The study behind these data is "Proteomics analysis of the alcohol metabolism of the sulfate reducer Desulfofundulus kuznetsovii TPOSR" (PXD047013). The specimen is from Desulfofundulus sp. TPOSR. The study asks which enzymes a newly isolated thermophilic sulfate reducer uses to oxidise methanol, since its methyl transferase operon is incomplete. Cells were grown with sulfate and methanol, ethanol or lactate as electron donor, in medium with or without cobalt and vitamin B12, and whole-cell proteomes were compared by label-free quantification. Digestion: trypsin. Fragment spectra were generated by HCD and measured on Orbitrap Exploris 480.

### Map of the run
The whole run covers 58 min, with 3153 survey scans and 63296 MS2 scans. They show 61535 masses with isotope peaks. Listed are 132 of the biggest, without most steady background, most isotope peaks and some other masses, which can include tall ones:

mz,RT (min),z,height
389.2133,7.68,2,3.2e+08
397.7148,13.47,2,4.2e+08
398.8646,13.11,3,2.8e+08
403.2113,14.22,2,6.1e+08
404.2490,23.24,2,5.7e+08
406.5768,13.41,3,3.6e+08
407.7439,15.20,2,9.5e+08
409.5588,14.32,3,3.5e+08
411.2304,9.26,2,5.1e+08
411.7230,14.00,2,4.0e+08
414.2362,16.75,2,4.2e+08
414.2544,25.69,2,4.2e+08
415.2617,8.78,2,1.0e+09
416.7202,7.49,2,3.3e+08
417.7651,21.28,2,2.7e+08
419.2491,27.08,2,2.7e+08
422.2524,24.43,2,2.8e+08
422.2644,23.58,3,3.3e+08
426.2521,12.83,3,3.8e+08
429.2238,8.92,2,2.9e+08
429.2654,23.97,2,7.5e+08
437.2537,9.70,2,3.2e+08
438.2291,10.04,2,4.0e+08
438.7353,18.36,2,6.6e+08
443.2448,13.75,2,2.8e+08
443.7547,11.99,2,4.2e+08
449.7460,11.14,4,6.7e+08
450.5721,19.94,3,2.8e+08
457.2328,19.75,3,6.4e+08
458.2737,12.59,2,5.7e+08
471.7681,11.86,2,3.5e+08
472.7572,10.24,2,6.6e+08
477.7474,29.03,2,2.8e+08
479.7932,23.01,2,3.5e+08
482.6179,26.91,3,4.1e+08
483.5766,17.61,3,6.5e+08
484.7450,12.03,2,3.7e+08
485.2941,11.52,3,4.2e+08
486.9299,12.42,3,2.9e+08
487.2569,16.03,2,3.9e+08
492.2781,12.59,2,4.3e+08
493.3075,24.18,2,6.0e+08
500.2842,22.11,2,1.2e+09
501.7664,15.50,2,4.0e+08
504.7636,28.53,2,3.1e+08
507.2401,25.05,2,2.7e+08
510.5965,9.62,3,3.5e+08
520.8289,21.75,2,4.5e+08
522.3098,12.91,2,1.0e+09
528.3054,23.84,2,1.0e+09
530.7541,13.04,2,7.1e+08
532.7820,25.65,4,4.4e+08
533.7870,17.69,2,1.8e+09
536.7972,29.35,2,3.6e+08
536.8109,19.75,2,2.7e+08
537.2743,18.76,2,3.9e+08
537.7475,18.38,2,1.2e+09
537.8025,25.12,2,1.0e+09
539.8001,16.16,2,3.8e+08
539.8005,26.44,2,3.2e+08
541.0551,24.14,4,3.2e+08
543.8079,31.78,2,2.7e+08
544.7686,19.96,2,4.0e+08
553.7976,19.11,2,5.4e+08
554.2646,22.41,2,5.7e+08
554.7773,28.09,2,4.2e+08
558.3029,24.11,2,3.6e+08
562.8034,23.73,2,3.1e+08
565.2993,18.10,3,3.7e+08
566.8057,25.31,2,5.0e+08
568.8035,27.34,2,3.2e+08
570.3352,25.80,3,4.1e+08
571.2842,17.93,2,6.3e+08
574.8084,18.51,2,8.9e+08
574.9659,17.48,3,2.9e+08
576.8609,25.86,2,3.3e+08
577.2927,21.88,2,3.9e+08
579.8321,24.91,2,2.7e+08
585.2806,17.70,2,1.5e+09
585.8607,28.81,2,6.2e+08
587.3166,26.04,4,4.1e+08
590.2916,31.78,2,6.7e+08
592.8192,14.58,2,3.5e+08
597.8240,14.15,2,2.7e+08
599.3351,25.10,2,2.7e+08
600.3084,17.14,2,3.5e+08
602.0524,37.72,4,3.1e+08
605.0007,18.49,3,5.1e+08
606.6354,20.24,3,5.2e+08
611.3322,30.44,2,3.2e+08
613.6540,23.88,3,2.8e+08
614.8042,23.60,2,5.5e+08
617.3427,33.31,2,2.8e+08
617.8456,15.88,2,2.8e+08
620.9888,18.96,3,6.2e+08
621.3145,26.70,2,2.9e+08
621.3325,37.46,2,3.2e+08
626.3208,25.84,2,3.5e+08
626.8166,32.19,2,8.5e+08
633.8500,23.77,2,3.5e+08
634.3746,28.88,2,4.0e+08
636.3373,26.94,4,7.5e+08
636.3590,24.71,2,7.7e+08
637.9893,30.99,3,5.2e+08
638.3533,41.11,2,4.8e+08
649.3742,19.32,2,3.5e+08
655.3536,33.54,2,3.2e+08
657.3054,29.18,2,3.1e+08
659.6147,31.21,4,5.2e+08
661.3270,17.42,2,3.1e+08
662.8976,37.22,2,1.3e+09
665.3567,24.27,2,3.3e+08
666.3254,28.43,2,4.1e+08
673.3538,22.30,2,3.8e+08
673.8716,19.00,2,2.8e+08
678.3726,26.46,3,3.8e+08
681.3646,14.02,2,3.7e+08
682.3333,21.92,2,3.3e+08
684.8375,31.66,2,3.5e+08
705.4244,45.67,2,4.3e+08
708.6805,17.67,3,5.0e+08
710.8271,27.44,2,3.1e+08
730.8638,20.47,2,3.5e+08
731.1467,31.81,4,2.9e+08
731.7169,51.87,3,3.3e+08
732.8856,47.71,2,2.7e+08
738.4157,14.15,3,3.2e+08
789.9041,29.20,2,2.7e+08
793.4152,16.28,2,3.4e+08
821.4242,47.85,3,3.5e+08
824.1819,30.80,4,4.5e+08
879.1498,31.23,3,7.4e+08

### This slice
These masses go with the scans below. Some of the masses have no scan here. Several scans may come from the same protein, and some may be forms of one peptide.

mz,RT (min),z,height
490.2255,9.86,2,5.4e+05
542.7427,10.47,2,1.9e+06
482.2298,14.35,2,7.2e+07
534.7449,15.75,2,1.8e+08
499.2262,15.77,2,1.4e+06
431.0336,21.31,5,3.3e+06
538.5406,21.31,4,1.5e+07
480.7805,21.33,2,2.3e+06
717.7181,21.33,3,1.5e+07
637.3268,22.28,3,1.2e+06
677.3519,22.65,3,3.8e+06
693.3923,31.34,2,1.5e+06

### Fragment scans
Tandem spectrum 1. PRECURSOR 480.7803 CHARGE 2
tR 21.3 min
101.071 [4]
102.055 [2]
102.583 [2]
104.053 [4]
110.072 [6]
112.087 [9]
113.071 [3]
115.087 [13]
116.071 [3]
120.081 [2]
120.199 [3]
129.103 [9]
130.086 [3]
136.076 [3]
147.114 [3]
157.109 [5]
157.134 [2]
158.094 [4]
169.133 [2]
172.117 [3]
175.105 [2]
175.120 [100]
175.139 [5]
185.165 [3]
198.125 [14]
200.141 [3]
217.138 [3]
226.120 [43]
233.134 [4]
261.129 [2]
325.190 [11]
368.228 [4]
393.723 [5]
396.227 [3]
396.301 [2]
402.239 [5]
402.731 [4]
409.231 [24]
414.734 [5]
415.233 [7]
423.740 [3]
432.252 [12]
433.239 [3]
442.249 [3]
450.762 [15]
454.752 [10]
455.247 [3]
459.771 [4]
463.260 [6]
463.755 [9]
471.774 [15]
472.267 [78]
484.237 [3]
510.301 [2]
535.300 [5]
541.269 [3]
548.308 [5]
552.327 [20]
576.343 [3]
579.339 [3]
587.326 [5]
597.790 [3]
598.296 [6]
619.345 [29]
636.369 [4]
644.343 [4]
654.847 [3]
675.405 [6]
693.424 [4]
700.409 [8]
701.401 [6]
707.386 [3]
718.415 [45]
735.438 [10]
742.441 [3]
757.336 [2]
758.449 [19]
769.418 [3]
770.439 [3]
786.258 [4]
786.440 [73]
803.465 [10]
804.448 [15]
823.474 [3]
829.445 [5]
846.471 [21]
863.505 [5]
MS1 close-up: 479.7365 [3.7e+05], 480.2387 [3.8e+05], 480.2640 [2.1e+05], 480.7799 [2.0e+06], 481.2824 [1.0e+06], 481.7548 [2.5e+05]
Putative peptide: PQVARPHR
Probability correct: 0.98
From: 3-isopropylmalate dehydratase large subunit (leuC, A0A1M6ISZ5, Desulfofundulus thermosubterraneus)
Identified fragments: [(175.12, "y1"), (472.27, "parent-NH3 2+"), (786.44, "b7"), (718.42, "y6-NH3"), (226.12, "b2"), (619.35, "y5-NH3"), (409.23, "y3"), (846.47, "y7-NH3"), (552.33, "b5"), (758.45, "a7"), (471.77, "parent-H2O 2+"), (198.13, "a2"), (432.25, "y7 2+"), (325.19, "b3"), (735.44, "y6"), (112.09, "imm. R-NH3"), (110.07, "imm. H"), (548.31, "y4-NH3"), (393.72, "b7 2+"), (863.51, "y7"), (157.11, "y1-H2O"), (535.30, "b5-NH3"), (636.37, "y5"), (158.09, "y1-NH3"), (368.23, "y6 2+"), (101.07, "imm. Q"), (423.74, "y7-NH3 2+"), (769.42, "b7-NH3"), (396.23, "b4")]

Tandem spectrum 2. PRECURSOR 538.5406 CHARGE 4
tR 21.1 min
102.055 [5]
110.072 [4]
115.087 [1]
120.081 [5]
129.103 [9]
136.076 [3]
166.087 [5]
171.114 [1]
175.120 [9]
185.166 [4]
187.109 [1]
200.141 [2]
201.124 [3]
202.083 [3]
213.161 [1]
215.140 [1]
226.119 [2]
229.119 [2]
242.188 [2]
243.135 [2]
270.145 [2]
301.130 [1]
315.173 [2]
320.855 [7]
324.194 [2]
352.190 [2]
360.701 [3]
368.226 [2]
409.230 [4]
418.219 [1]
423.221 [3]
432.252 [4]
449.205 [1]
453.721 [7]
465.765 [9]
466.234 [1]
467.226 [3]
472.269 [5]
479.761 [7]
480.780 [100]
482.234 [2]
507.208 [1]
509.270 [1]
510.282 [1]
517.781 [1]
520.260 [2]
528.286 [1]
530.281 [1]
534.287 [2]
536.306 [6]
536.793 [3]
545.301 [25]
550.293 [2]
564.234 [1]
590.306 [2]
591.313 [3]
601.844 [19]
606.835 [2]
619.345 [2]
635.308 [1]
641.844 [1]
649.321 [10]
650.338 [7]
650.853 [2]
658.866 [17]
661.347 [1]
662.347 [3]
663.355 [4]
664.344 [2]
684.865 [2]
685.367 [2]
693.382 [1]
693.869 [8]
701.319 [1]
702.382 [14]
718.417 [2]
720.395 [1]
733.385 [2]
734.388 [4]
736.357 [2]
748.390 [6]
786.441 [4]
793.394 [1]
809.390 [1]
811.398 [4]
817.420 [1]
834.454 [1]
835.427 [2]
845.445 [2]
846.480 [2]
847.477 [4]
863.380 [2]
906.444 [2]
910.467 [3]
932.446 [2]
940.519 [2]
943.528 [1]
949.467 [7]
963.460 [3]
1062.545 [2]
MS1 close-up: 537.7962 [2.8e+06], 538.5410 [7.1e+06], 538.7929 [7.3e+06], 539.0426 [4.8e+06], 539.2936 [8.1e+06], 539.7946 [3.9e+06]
Relative to scan 1, this peptide measures about 1190.59 Da heavier. The two peak together, so the shorter may have broken off the longer in the ion source. Recurring here: scan 1's y1, y3, y6 2+ and y7 2+.
Putative peptide: IKEYDVSNLEPQVARPHR
Probability correct: 0.99
From: 3-isopropylmalate dehydratase large subunit (leuC, A0A1M6ISZ5, Desulfofundulus thermosubterraneus)
Identified fragments: [(480.78, "y8 2+"), (545.30, "y9 2+"), (601.84, "y10 2+"), (658.87, "y11 2+"), (702.38, "y12 2+"), (649.32, "b5"), (175.12, "y1"), (693.87, "y12-NH3 2+"), (949.47, "b8"), (320.86, "y8 3+"), (748.39, "b6"), (102.06, "imm. E"), (472.27, "y8-NH3 2+"), (110.07, "imm. H"), (432.25, "y7 2+"), (409.23, "y3"), (202.08, "internal SN"), (536.79, "y9-NH3 2+"), (136.08, "imm. Y"), (368.23, "y6 2+"), (226.12, "internal PQ"), (846.48, "y7-NH3"), (242.19, "b2"), (718.42, "y6-NH3"), (835.43, "b7"), (932.45, "b8-NH3"), (1062.55, "b9"), (243.14, "internal LE"), (619.35, "y5-NH3"), (418.22, "b7 2+"), (171.11, "internal VA"), (187.11, "internal VS"), (817.42, "b7-H2O"), (943.53, "y8-NH3"), (215.14, "internal LE-CO"), (466.23, "b8-H2O 2+"), (507.21, "internal EYDV"), (693.38, "y12-H2O 2+"), (720.40, "a6")]

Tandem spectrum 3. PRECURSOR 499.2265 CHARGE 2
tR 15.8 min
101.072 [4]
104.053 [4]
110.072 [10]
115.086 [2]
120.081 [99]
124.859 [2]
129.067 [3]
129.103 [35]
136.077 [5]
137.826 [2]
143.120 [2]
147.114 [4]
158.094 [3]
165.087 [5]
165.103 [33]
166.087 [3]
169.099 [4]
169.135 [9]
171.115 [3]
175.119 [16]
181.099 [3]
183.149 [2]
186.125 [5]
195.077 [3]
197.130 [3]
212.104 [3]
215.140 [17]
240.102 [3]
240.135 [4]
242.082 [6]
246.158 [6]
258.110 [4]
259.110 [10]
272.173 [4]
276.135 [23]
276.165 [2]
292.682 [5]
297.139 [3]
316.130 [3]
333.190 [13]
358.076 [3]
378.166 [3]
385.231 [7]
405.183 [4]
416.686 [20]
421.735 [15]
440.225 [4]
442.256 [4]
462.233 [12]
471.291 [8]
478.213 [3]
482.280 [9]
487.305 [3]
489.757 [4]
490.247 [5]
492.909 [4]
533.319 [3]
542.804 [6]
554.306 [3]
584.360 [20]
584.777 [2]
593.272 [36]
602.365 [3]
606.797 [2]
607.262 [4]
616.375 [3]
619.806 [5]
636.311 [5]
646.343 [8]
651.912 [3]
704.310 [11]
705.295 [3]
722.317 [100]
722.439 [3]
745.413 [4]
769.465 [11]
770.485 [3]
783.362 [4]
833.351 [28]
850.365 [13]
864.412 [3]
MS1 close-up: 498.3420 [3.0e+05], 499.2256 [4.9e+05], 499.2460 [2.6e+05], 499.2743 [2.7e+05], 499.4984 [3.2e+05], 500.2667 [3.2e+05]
Putative peptide: FQEMEGTR
Probability correct: 0.99
From: 3-isopropylmalate dehydratase large subunit (leuC, A0A1M6ISZ5, Desulfofundulus thermosubterraneus)
Identified fragments: [(722.32, "y6"), (120.08, "imm. F"), (593.27, "y5"), (833.35, "y7-NH3"), (276.14, "b2"), (416.69, "y7-H2O 2+"), (175.12, "y1"), (333.19, "y3"), (850.37, "y7"), (462.23, "y4"), (704.31, "y6-H2O"), (259.11, "b2-NH3"), (405.18, "b3"), (258.11, "internal QE"), (101.07, "imm. Q"), (104.05, "imm. M"), (297.14, "y5 2+"), (705.30, "y6-NH3"), (158.09, "y1-NH3"), (276.17, "y2")]

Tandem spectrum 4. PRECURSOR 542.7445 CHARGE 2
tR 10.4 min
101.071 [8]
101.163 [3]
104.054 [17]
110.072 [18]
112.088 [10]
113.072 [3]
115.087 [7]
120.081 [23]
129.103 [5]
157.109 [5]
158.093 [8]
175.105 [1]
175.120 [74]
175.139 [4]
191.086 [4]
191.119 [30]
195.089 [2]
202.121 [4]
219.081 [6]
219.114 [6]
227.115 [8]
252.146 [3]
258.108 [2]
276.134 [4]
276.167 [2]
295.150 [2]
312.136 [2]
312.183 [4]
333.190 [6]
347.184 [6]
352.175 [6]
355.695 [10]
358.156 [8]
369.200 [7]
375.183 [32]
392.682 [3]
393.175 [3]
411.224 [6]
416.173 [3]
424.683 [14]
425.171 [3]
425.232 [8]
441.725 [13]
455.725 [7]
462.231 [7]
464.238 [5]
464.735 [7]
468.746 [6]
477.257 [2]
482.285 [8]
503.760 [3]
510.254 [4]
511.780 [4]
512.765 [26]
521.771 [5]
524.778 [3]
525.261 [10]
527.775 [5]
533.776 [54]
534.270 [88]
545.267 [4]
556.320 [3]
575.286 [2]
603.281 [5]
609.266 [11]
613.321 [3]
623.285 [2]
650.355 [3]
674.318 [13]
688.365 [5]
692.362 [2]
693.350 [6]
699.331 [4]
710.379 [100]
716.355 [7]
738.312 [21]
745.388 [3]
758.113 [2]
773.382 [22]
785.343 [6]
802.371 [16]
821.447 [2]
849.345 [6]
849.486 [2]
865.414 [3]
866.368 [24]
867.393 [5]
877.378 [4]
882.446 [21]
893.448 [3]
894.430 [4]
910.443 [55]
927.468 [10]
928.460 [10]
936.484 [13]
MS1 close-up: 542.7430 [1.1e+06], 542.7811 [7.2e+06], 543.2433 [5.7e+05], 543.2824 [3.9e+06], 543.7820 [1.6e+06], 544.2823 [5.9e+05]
Relative to scan 3, this peptide measures about 87.04 Da heavier. Shared peaks include scan 3's y1, y2, y3 and y4.
Putative peptide: AFQEM(+15.99)EGTR
Probability correct: 0.99
From: 3-isopropylmalate dehydratase large subunit (leuC, A0A1M6ISZ5, Desulfofundulus thermosubterraneus)
Identified fragments: [(175.12, "y1"), (191.12, "a2"), (866.37, "y7"), (120.08, "imm. F"), (738.31, "y6"), (104.05, "imm. M"), (802.37, "y7-CH4SO"), (424.68, "y7-H2O 2+"), (609.27, "y5"), (112.09, "imm. R-NH3"), (158.09, "y1-NH3"), (101.07, "imm. Q"), (462.23, "y4"), (333.19, "y3"), (219.11, "b2"), (849.35, "y7-NH3"), (157.11, "y1-H2O"), (545.27, "y5-CH4SO"), (425.17, "y7-NH3 2+"), (276.17, "y2")]

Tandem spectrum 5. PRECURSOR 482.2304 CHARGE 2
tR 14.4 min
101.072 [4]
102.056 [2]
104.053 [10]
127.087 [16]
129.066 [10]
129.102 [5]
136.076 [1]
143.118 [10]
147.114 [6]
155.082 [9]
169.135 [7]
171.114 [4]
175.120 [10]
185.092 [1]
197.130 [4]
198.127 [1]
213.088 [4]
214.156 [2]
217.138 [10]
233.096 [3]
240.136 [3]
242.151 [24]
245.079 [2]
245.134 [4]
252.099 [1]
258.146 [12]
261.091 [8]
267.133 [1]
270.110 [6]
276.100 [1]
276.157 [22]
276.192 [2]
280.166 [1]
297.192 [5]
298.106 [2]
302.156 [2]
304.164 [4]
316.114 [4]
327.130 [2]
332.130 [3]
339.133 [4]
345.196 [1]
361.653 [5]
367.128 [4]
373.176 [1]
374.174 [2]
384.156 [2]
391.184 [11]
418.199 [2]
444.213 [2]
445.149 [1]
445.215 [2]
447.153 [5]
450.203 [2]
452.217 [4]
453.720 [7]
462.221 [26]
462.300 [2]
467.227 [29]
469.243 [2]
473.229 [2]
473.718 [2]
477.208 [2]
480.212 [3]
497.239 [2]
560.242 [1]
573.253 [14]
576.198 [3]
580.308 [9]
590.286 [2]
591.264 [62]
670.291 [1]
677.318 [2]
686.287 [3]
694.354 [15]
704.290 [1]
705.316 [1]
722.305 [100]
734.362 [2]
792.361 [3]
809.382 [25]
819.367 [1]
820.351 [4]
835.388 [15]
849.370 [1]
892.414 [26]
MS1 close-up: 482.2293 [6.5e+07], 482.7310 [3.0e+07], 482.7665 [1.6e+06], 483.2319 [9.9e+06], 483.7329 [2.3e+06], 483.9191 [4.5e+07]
Putative peptide: AGIMEADEK
Probability correct: 0.99
From: 3-isopropylmalate dehydratase large subunit (leuC, A0A1M6ISZ5, Desulfofundulus thermosubterraneus)
Identified fragments: [(722.31, "y6"), (591.26, "y5"), (462.22, "y4"), (892.41, "y8"), (242.15, "b3"), (276.16, "y2"), (835.39, "y7"), (573.25, "y5-H2O"), (258.15, "y2-H2O"), (391.18, "y3"), (143.12, "internal GI-CO"), (217.14, "internal IM-CO"), (129.07, "b2"), (104.05, "imm. M"), (261.09, "internal ME"), (147.11, "y1"), (129.10, "y1-H2O"), (447.15, "internal MEAD"), (361.65, "y6 2+"), (101.07, "a2"), (316.11, "internal EAD"), (171.11, "internal GI"), (245.13, "internal IM"), (332.13, "internal MEA"), (233.10, "internal ME-CO"), (214.16, "a3"), (473.72, "parent-NH3 2+"), (245.08, "internal DE"), (298.11, "internal EAD-H2O"), (418.20, "y7 2+"), (445.22, "internal IMEA"), (444.21, "y4-H2O"), (302.16, "internal GIM"), (102.06, "imm. E"), (374.17, "internal IME"), (373.18, "y3-H2O"), (670.29, "b7-H2O"), (704.29, "y6-H2O")]

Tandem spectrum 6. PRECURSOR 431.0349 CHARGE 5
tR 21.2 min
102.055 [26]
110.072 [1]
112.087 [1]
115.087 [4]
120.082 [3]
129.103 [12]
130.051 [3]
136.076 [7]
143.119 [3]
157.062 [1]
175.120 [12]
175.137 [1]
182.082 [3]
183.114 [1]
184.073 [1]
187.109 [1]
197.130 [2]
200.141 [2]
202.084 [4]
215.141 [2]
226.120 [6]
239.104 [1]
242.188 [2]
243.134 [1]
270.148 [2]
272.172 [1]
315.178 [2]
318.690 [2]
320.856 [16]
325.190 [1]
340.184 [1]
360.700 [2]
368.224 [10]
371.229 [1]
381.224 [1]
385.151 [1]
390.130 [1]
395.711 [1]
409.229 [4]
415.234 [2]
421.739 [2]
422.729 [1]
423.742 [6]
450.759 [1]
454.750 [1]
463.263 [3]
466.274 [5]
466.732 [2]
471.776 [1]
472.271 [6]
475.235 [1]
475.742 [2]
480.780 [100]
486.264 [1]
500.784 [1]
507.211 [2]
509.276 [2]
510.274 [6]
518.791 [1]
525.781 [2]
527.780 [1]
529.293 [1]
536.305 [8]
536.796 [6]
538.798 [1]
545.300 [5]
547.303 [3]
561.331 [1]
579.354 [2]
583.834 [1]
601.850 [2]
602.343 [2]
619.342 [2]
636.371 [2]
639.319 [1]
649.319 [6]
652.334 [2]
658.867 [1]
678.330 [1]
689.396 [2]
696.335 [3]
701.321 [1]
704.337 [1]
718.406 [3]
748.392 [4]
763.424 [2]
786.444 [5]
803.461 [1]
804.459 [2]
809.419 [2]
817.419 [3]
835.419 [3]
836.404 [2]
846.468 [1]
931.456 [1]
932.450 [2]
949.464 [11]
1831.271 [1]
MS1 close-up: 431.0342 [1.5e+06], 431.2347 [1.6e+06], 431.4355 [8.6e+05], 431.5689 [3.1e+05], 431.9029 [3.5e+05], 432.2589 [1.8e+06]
Same neutral mass as scan 2, in a different charge state and at about the same time. The peaks in common include scan 2's y1, y3, y6 2+, y8 2+, y8 3+, y9 2+, y10 2+ and y11 2+.
Putative peptide: IKEYDVSNLEPQVARPHR
Probability correct: 0.98
From: 3-isopropylmalate dehydratase large subunit (leuC, A0A1M6ISZ5, Desulfofundulus thermosubterraneus)
Identified fragments: [(480.78, "y8 2+"), (102.06, "imm. E"), (320.86, "y8 3+"), (175.12, "y1"), (949.46, "b8"), (368.22, "y6 2+"), (136.08, "imm. Y"), (649.32, "b5"), (472.27, "y8-NH3 2+"), (536.80, "y9-NH3 2+"), (226.12, "internal PQ"), (423.74, "y7-NH3 2+"), (545.30, "y9 2+"), (202.08, "internal SN"), (409.23, "y3"), (748.39, "b6"), (718.41, "y6-NH3"), (835.42, "b7"), (817.42, "b7-H2O"), (318.69, "y5 2+"), (636.37, "y5"), (619.34, "y5-NH3"), (809.42, "y14 2+"), (242.19, "b2"), (601.85, "y10 2+"), (932.45, "b8-NH3"), (507.21, "internal EYDV"), (215.14, "internal LE-CO"), (187.11, "internal VS"), (475.24, "b8 2+"), (184.07, "internal SN-H2O"), (931.46, "b8-H2O"), (371.23, "b3"), (243.13, "internal LE"), (325.19, "internal PQV"), (846.47, "y7-NH3"), (658.87, "y11 2+"), (112.09, "imm. R-NH3"), (110.07, "imm. H")]

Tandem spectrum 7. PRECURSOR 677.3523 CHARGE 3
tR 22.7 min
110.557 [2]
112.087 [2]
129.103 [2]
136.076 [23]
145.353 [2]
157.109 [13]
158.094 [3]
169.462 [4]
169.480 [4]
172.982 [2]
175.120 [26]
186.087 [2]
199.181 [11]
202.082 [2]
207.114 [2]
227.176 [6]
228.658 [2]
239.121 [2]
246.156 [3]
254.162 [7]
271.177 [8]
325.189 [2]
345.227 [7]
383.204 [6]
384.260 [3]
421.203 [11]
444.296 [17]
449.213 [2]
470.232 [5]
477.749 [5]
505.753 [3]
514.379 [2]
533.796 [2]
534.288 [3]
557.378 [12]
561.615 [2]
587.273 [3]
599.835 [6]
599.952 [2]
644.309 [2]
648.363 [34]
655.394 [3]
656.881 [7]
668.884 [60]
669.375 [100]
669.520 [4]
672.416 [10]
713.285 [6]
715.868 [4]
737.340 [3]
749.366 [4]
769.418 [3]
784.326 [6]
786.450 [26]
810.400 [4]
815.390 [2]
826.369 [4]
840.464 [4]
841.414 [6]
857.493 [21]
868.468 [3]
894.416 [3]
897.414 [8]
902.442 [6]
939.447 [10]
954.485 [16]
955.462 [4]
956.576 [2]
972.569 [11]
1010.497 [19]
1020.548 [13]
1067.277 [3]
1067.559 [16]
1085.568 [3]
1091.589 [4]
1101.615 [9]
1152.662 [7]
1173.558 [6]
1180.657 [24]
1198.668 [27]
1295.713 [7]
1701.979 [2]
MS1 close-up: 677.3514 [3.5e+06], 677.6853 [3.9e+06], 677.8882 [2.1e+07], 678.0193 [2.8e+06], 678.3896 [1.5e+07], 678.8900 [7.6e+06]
Putative peptide: ILSSHSGQEAYANDIVVAR
Probability correct: 0.99
From: 3-isopropylmalate dehydratase large subunit (leuC, A0A1M6ISZ5, Desulfofundulus thermosubterraneus)
Identified fragments: [(175.12, "y1"), (786.45, "y7"), (136.08, "imm. Y"), (857.49, "y8"), (1010.50, "b10"), (444.30, "y4"), (1020.55, "y9"), (157.11, "y1-H2O"), (557.38, "y5"), (199.18, "a2"), (672.42, "y6"), (939.45, "b9"), (345.23, "y3"), (227.18, "b2"), (902.44, "y17 2+"), (1173.56, "b11"), (470.23, "b9 2+"), (810.40, "b8"), (1091.59, "y10"), (840.46, "y8-NH3"), (246.16, "y2"), (158.09, "y1-NH3"), (737.34, "b14 2+"), (769.42, "y7-NH3"), (587.27, "b11 2+"), (505.75, "b10 2+"), (815.39, "y15 2+"), (112.09, "imm. R-NH3")]

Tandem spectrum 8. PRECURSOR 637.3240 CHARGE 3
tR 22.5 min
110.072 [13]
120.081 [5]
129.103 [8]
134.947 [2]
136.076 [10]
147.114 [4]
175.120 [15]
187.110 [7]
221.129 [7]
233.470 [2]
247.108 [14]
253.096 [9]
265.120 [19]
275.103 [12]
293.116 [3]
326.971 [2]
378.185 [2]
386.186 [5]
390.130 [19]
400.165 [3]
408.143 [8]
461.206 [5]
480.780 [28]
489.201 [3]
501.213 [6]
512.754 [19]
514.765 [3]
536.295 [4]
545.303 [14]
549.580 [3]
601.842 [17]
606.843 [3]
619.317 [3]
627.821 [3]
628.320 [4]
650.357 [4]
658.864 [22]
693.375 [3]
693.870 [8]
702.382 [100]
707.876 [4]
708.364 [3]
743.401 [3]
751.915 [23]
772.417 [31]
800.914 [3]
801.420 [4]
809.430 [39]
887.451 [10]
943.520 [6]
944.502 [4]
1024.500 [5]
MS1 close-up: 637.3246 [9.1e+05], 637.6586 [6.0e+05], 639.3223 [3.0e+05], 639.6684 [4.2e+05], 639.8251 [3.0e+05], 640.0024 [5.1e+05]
Against scan 2, the neutral mass is about 241.18 Da lighter. Recurring here: that scan's y1, y8 2+, y9 2+, y10 2+, y11 2+ and y12 2+. Moved by the same mass: that scan's b5 to 408.14 (b3 here).
Putative peptide: EYDVSNLEPQVARPHR
Probability correct: 0.99
From: 3-isopropylmalate dehydratase large subunit (leuC, A0A1M6ISZ5, Desulfofundulus thermosubterraneus)
Identified fragments: [(702.38, "y12 2+"), (809.43, "y14 2+"), (480.78, "y8 2+"), (751.92, "y13 2+"), (658.86, "y11 2+"), (265.12, "a2"), (390.13, "b3-H2O"), (601.84, "y10 2+"), (175.12, "y1"), (545.30, "y9 2+"), (110.07, "imm. H"), (275.10, "b2-H2O"), (136.08, "imm. Y"), (693.87, "y12-NH3 2+"), (408.14, "b3"), (187.11, "internal VS"), (943.52, "y8-NH3"), (801.42, "y14-NH3 2+ iso1"), (536.30, "y9-H2O 2+"), (650.36, "y11-NH3 2+"), (489.20, "b4-H2O"), (800.91, "y14-NH3 2+"), (743.40, "y13-NH3 2+"), (693.38, "y12-H2O 2+"), (293.12, "b2")]

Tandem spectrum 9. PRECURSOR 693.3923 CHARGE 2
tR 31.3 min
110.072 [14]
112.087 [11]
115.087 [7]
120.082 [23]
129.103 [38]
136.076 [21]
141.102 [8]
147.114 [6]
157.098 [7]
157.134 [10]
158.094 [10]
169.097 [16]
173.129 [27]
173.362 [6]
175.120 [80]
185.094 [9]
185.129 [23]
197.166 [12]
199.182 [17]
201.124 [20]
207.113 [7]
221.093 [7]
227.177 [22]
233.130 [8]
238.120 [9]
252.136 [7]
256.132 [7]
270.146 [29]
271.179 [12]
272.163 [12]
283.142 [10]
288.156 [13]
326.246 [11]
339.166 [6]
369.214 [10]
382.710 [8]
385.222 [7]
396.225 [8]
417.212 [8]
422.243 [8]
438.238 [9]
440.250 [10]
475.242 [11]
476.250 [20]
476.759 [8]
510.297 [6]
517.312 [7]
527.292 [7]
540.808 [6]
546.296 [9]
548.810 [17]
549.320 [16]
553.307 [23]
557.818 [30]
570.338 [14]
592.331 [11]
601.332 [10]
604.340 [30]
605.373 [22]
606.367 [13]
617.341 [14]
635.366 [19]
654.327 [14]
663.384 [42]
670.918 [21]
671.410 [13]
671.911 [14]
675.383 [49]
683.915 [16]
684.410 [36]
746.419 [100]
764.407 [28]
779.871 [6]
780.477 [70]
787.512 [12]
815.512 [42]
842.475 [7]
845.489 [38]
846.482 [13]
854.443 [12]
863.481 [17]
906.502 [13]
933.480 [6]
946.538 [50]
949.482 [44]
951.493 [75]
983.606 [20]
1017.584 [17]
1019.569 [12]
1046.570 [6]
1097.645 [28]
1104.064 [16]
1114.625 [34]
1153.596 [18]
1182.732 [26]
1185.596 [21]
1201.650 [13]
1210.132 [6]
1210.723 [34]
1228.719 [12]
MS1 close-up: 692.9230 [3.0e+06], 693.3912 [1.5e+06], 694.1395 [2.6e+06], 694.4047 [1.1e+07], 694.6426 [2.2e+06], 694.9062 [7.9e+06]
Putative peptide: LASPATVAASALTGR
Probability correct: 0.99
From: 3-isopropylmalate dehydratase large subunit (leuC, A0A1M6ISZ5, Desulfofundulus thermosubterraneus)
Identified fragments: [(746.42, "y8"), (175.12, "y1"), (946.54, "y10"), (675.38, "y7"), (845.49, "y9"), (1114.63, "y12"), (557.82, "y12 2+"), (604.34, "y6"), (270.15, "internal PAT"), (185.13, "b2"), (1017.58, "y11"), (548.81, "y12-H2O 2+"), (1201.65, "y13"), (272.16, "b3"), (592.33, "y13-H2O 2+"), (112.09, "imm. R-NH3"), (158.09, "y1-NH3"), (157.13, "a2"), (369.21, "b4"), (601.33, "y13 2+"), (440.25, "b5"), (238.12, "internal ASP-H2O"), (422.24, "b5-H2O"), (517.31, "y5"), (252.14, "internal PAT-H2O"), (256.13, "internal ASP")]

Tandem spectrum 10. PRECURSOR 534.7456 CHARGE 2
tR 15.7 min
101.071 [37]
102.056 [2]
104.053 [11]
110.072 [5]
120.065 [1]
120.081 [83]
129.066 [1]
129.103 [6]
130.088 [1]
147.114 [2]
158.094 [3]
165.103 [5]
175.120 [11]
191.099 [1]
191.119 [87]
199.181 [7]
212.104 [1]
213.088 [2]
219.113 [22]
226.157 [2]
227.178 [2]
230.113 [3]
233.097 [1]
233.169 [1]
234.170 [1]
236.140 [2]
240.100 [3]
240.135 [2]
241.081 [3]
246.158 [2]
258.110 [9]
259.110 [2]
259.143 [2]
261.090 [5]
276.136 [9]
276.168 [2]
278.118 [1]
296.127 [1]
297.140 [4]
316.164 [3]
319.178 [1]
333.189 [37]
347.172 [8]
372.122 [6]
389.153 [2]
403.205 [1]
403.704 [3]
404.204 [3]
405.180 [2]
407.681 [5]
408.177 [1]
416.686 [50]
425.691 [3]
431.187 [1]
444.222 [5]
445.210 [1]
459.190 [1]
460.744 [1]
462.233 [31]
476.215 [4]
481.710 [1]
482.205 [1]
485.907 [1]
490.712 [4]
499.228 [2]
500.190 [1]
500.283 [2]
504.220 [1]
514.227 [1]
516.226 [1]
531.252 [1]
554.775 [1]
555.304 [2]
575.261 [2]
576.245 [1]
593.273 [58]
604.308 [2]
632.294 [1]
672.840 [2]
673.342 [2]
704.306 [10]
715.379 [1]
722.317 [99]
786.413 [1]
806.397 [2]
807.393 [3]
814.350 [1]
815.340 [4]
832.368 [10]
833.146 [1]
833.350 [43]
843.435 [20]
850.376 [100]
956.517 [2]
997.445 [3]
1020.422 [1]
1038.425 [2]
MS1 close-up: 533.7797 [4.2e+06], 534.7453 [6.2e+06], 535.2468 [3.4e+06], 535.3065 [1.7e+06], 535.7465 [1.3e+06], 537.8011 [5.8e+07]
Compared with scan 4, this peptide measures about 16.00 Da lighter. The peaks in common include scan 4's b2, y1, y2, y3 and y4. Shifted by that mass: scan 4's y5 to 593.27, y6 to 722.32, y7 to 850.38.
Putative peptide: AFQEMEGTR
Probability correct: 0.99
From: 3-isopropylmalate dehydratase large subunit (leuC, A0A1M6ISZ5, Desulfofundulus thermosubterraneus)
Identified fragments: [(850.38, "y7"), (722.32, "y6"), (191.12, "a2"), (120.08, "imm. F"), (593.27, "y5"), (416.69, "y7-H2O 2+"), (833.35, "y7-NH3"), (333.19, "y3"), (101.07, "imm. Q"), (462.23, "y4"), (219.11, "b2"), (175.12, "y1"), (104.05, "imm. M"), (704.31, "y6-H2O"), (832.37, "y7-H2O"), (276.14, "internal FQ"), (258.11, "internal QE"), (347.17, "b3"), (444.22, "y4-H2O"), (261.09, "internal EM"), (476.22, "b4"), (490.71, "y8-NH3 2+"), (297.14, "y5 2+"), (230.11, "internal QE-CO"), (425.69, "y7 2+"), (997.45, "y8"), (158.09, "y1-NH3"), (240.10, "internal QE-H2O"), (316.16, "y3-NH3"), (276.17, "y2"), (102.06, "imm. E"), (405.18, "internal FQE"), (499.23, "y8 2+"), (389.15, "internal QEM"), (575.26, "y5-H2O"), (259.14, "y2-NH3"), (445.21, "y4-NH3"), (459.19, "b4-NH3"), (576.25, "y5-NH3"), (233.10, "internal EM-CO"), (319.18, "a3")]

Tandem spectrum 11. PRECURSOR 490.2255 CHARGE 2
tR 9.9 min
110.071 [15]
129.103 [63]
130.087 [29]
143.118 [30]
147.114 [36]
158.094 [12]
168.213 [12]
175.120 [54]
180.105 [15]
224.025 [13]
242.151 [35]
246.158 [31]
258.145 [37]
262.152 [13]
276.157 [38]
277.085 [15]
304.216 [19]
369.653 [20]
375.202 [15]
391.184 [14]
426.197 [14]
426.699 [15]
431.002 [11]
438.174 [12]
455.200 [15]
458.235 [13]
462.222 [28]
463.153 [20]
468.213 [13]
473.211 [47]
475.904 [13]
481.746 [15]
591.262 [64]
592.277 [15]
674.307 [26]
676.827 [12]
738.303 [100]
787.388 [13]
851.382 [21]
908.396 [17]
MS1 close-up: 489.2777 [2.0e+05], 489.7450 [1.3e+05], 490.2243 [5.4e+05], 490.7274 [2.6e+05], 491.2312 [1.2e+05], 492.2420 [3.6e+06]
Against scan 5, this peptide measures about 15.99 Da heavier. The peaks in common include that scan's b3, y1, y2, y3, y4 and y5. Moved by the same mass, divided by the ion's charge: that scan's y6 to 738.30, y6 2+ to 369.65, y7 to 851.38, y7 2+ to 426.20, y8 to 908.40.
Putative peptide: AGIM(+15.99)EADEK
Probability correct: 0.99
From: 3-isopropylmalate dehydratase large subunit (leuC, A0A1M6ISZ5, Desulfofundulus thermosubterraneus)
Identified fragments: [(738.30, "y6"), (591.26, "y5"), (129.10, "y1-H2O"), (276.16, "y2"), (258.15, "y2-H2O"), (147.11, "y1"), (242.15, "b3"), (130.09, "y1-NH3"), (462.22, "y4"), (674.31, "y6-CH4SO"), (851.38, "y7"), (369.65, "y6 2+"), (463.15, "internal M(+15.99)EAD"), (908.40, "y8"), (277.09, "internal M(+15.99)E"), (426.70, "y7 2+ iso1"), (426.20, "y7 2+"), (391.18, "y3"), (787.39, "y7-CH4SO")]

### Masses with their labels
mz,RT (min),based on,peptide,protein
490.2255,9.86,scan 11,AGIM(+15.99)EADEK,leuC
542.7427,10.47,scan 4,AFQEM(+15.99)EGTR,leuC
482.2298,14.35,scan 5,AGIMEADEK,leuC
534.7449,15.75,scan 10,AFQEMEGTR,leuC
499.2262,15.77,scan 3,FQEMEGTR,leuC
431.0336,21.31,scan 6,IKEYDVSNLEPQVARPHR,leuC
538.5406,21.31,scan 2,IKEYDVSNLEPQVARPHR,leuC
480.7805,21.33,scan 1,PQVARPHR,leuC
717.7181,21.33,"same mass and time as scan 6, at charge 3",IKEYDVSNLEPQVARPHR,leuC
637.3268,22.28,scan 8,EYDVSNLEPQVARPHR,leuC
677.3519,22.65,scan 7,ILSSHSGQEAYANDIVVAR,leuC
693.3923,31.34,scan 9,LASPATVAASALTGR,leuC

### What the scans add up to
- Scans 1, 2, 3, 4, 5, 6, 7, 8, 9, 10 and 11: 8 peptides of 3-isopropylmalate dehydratase large subunit (leuC, A0A1M6ISZ5, Desulfofundulus thermosubterraneus). These scans cover residues 9-27, 44-52, 222-230, 257-274 and 395-409 of its 418 residues.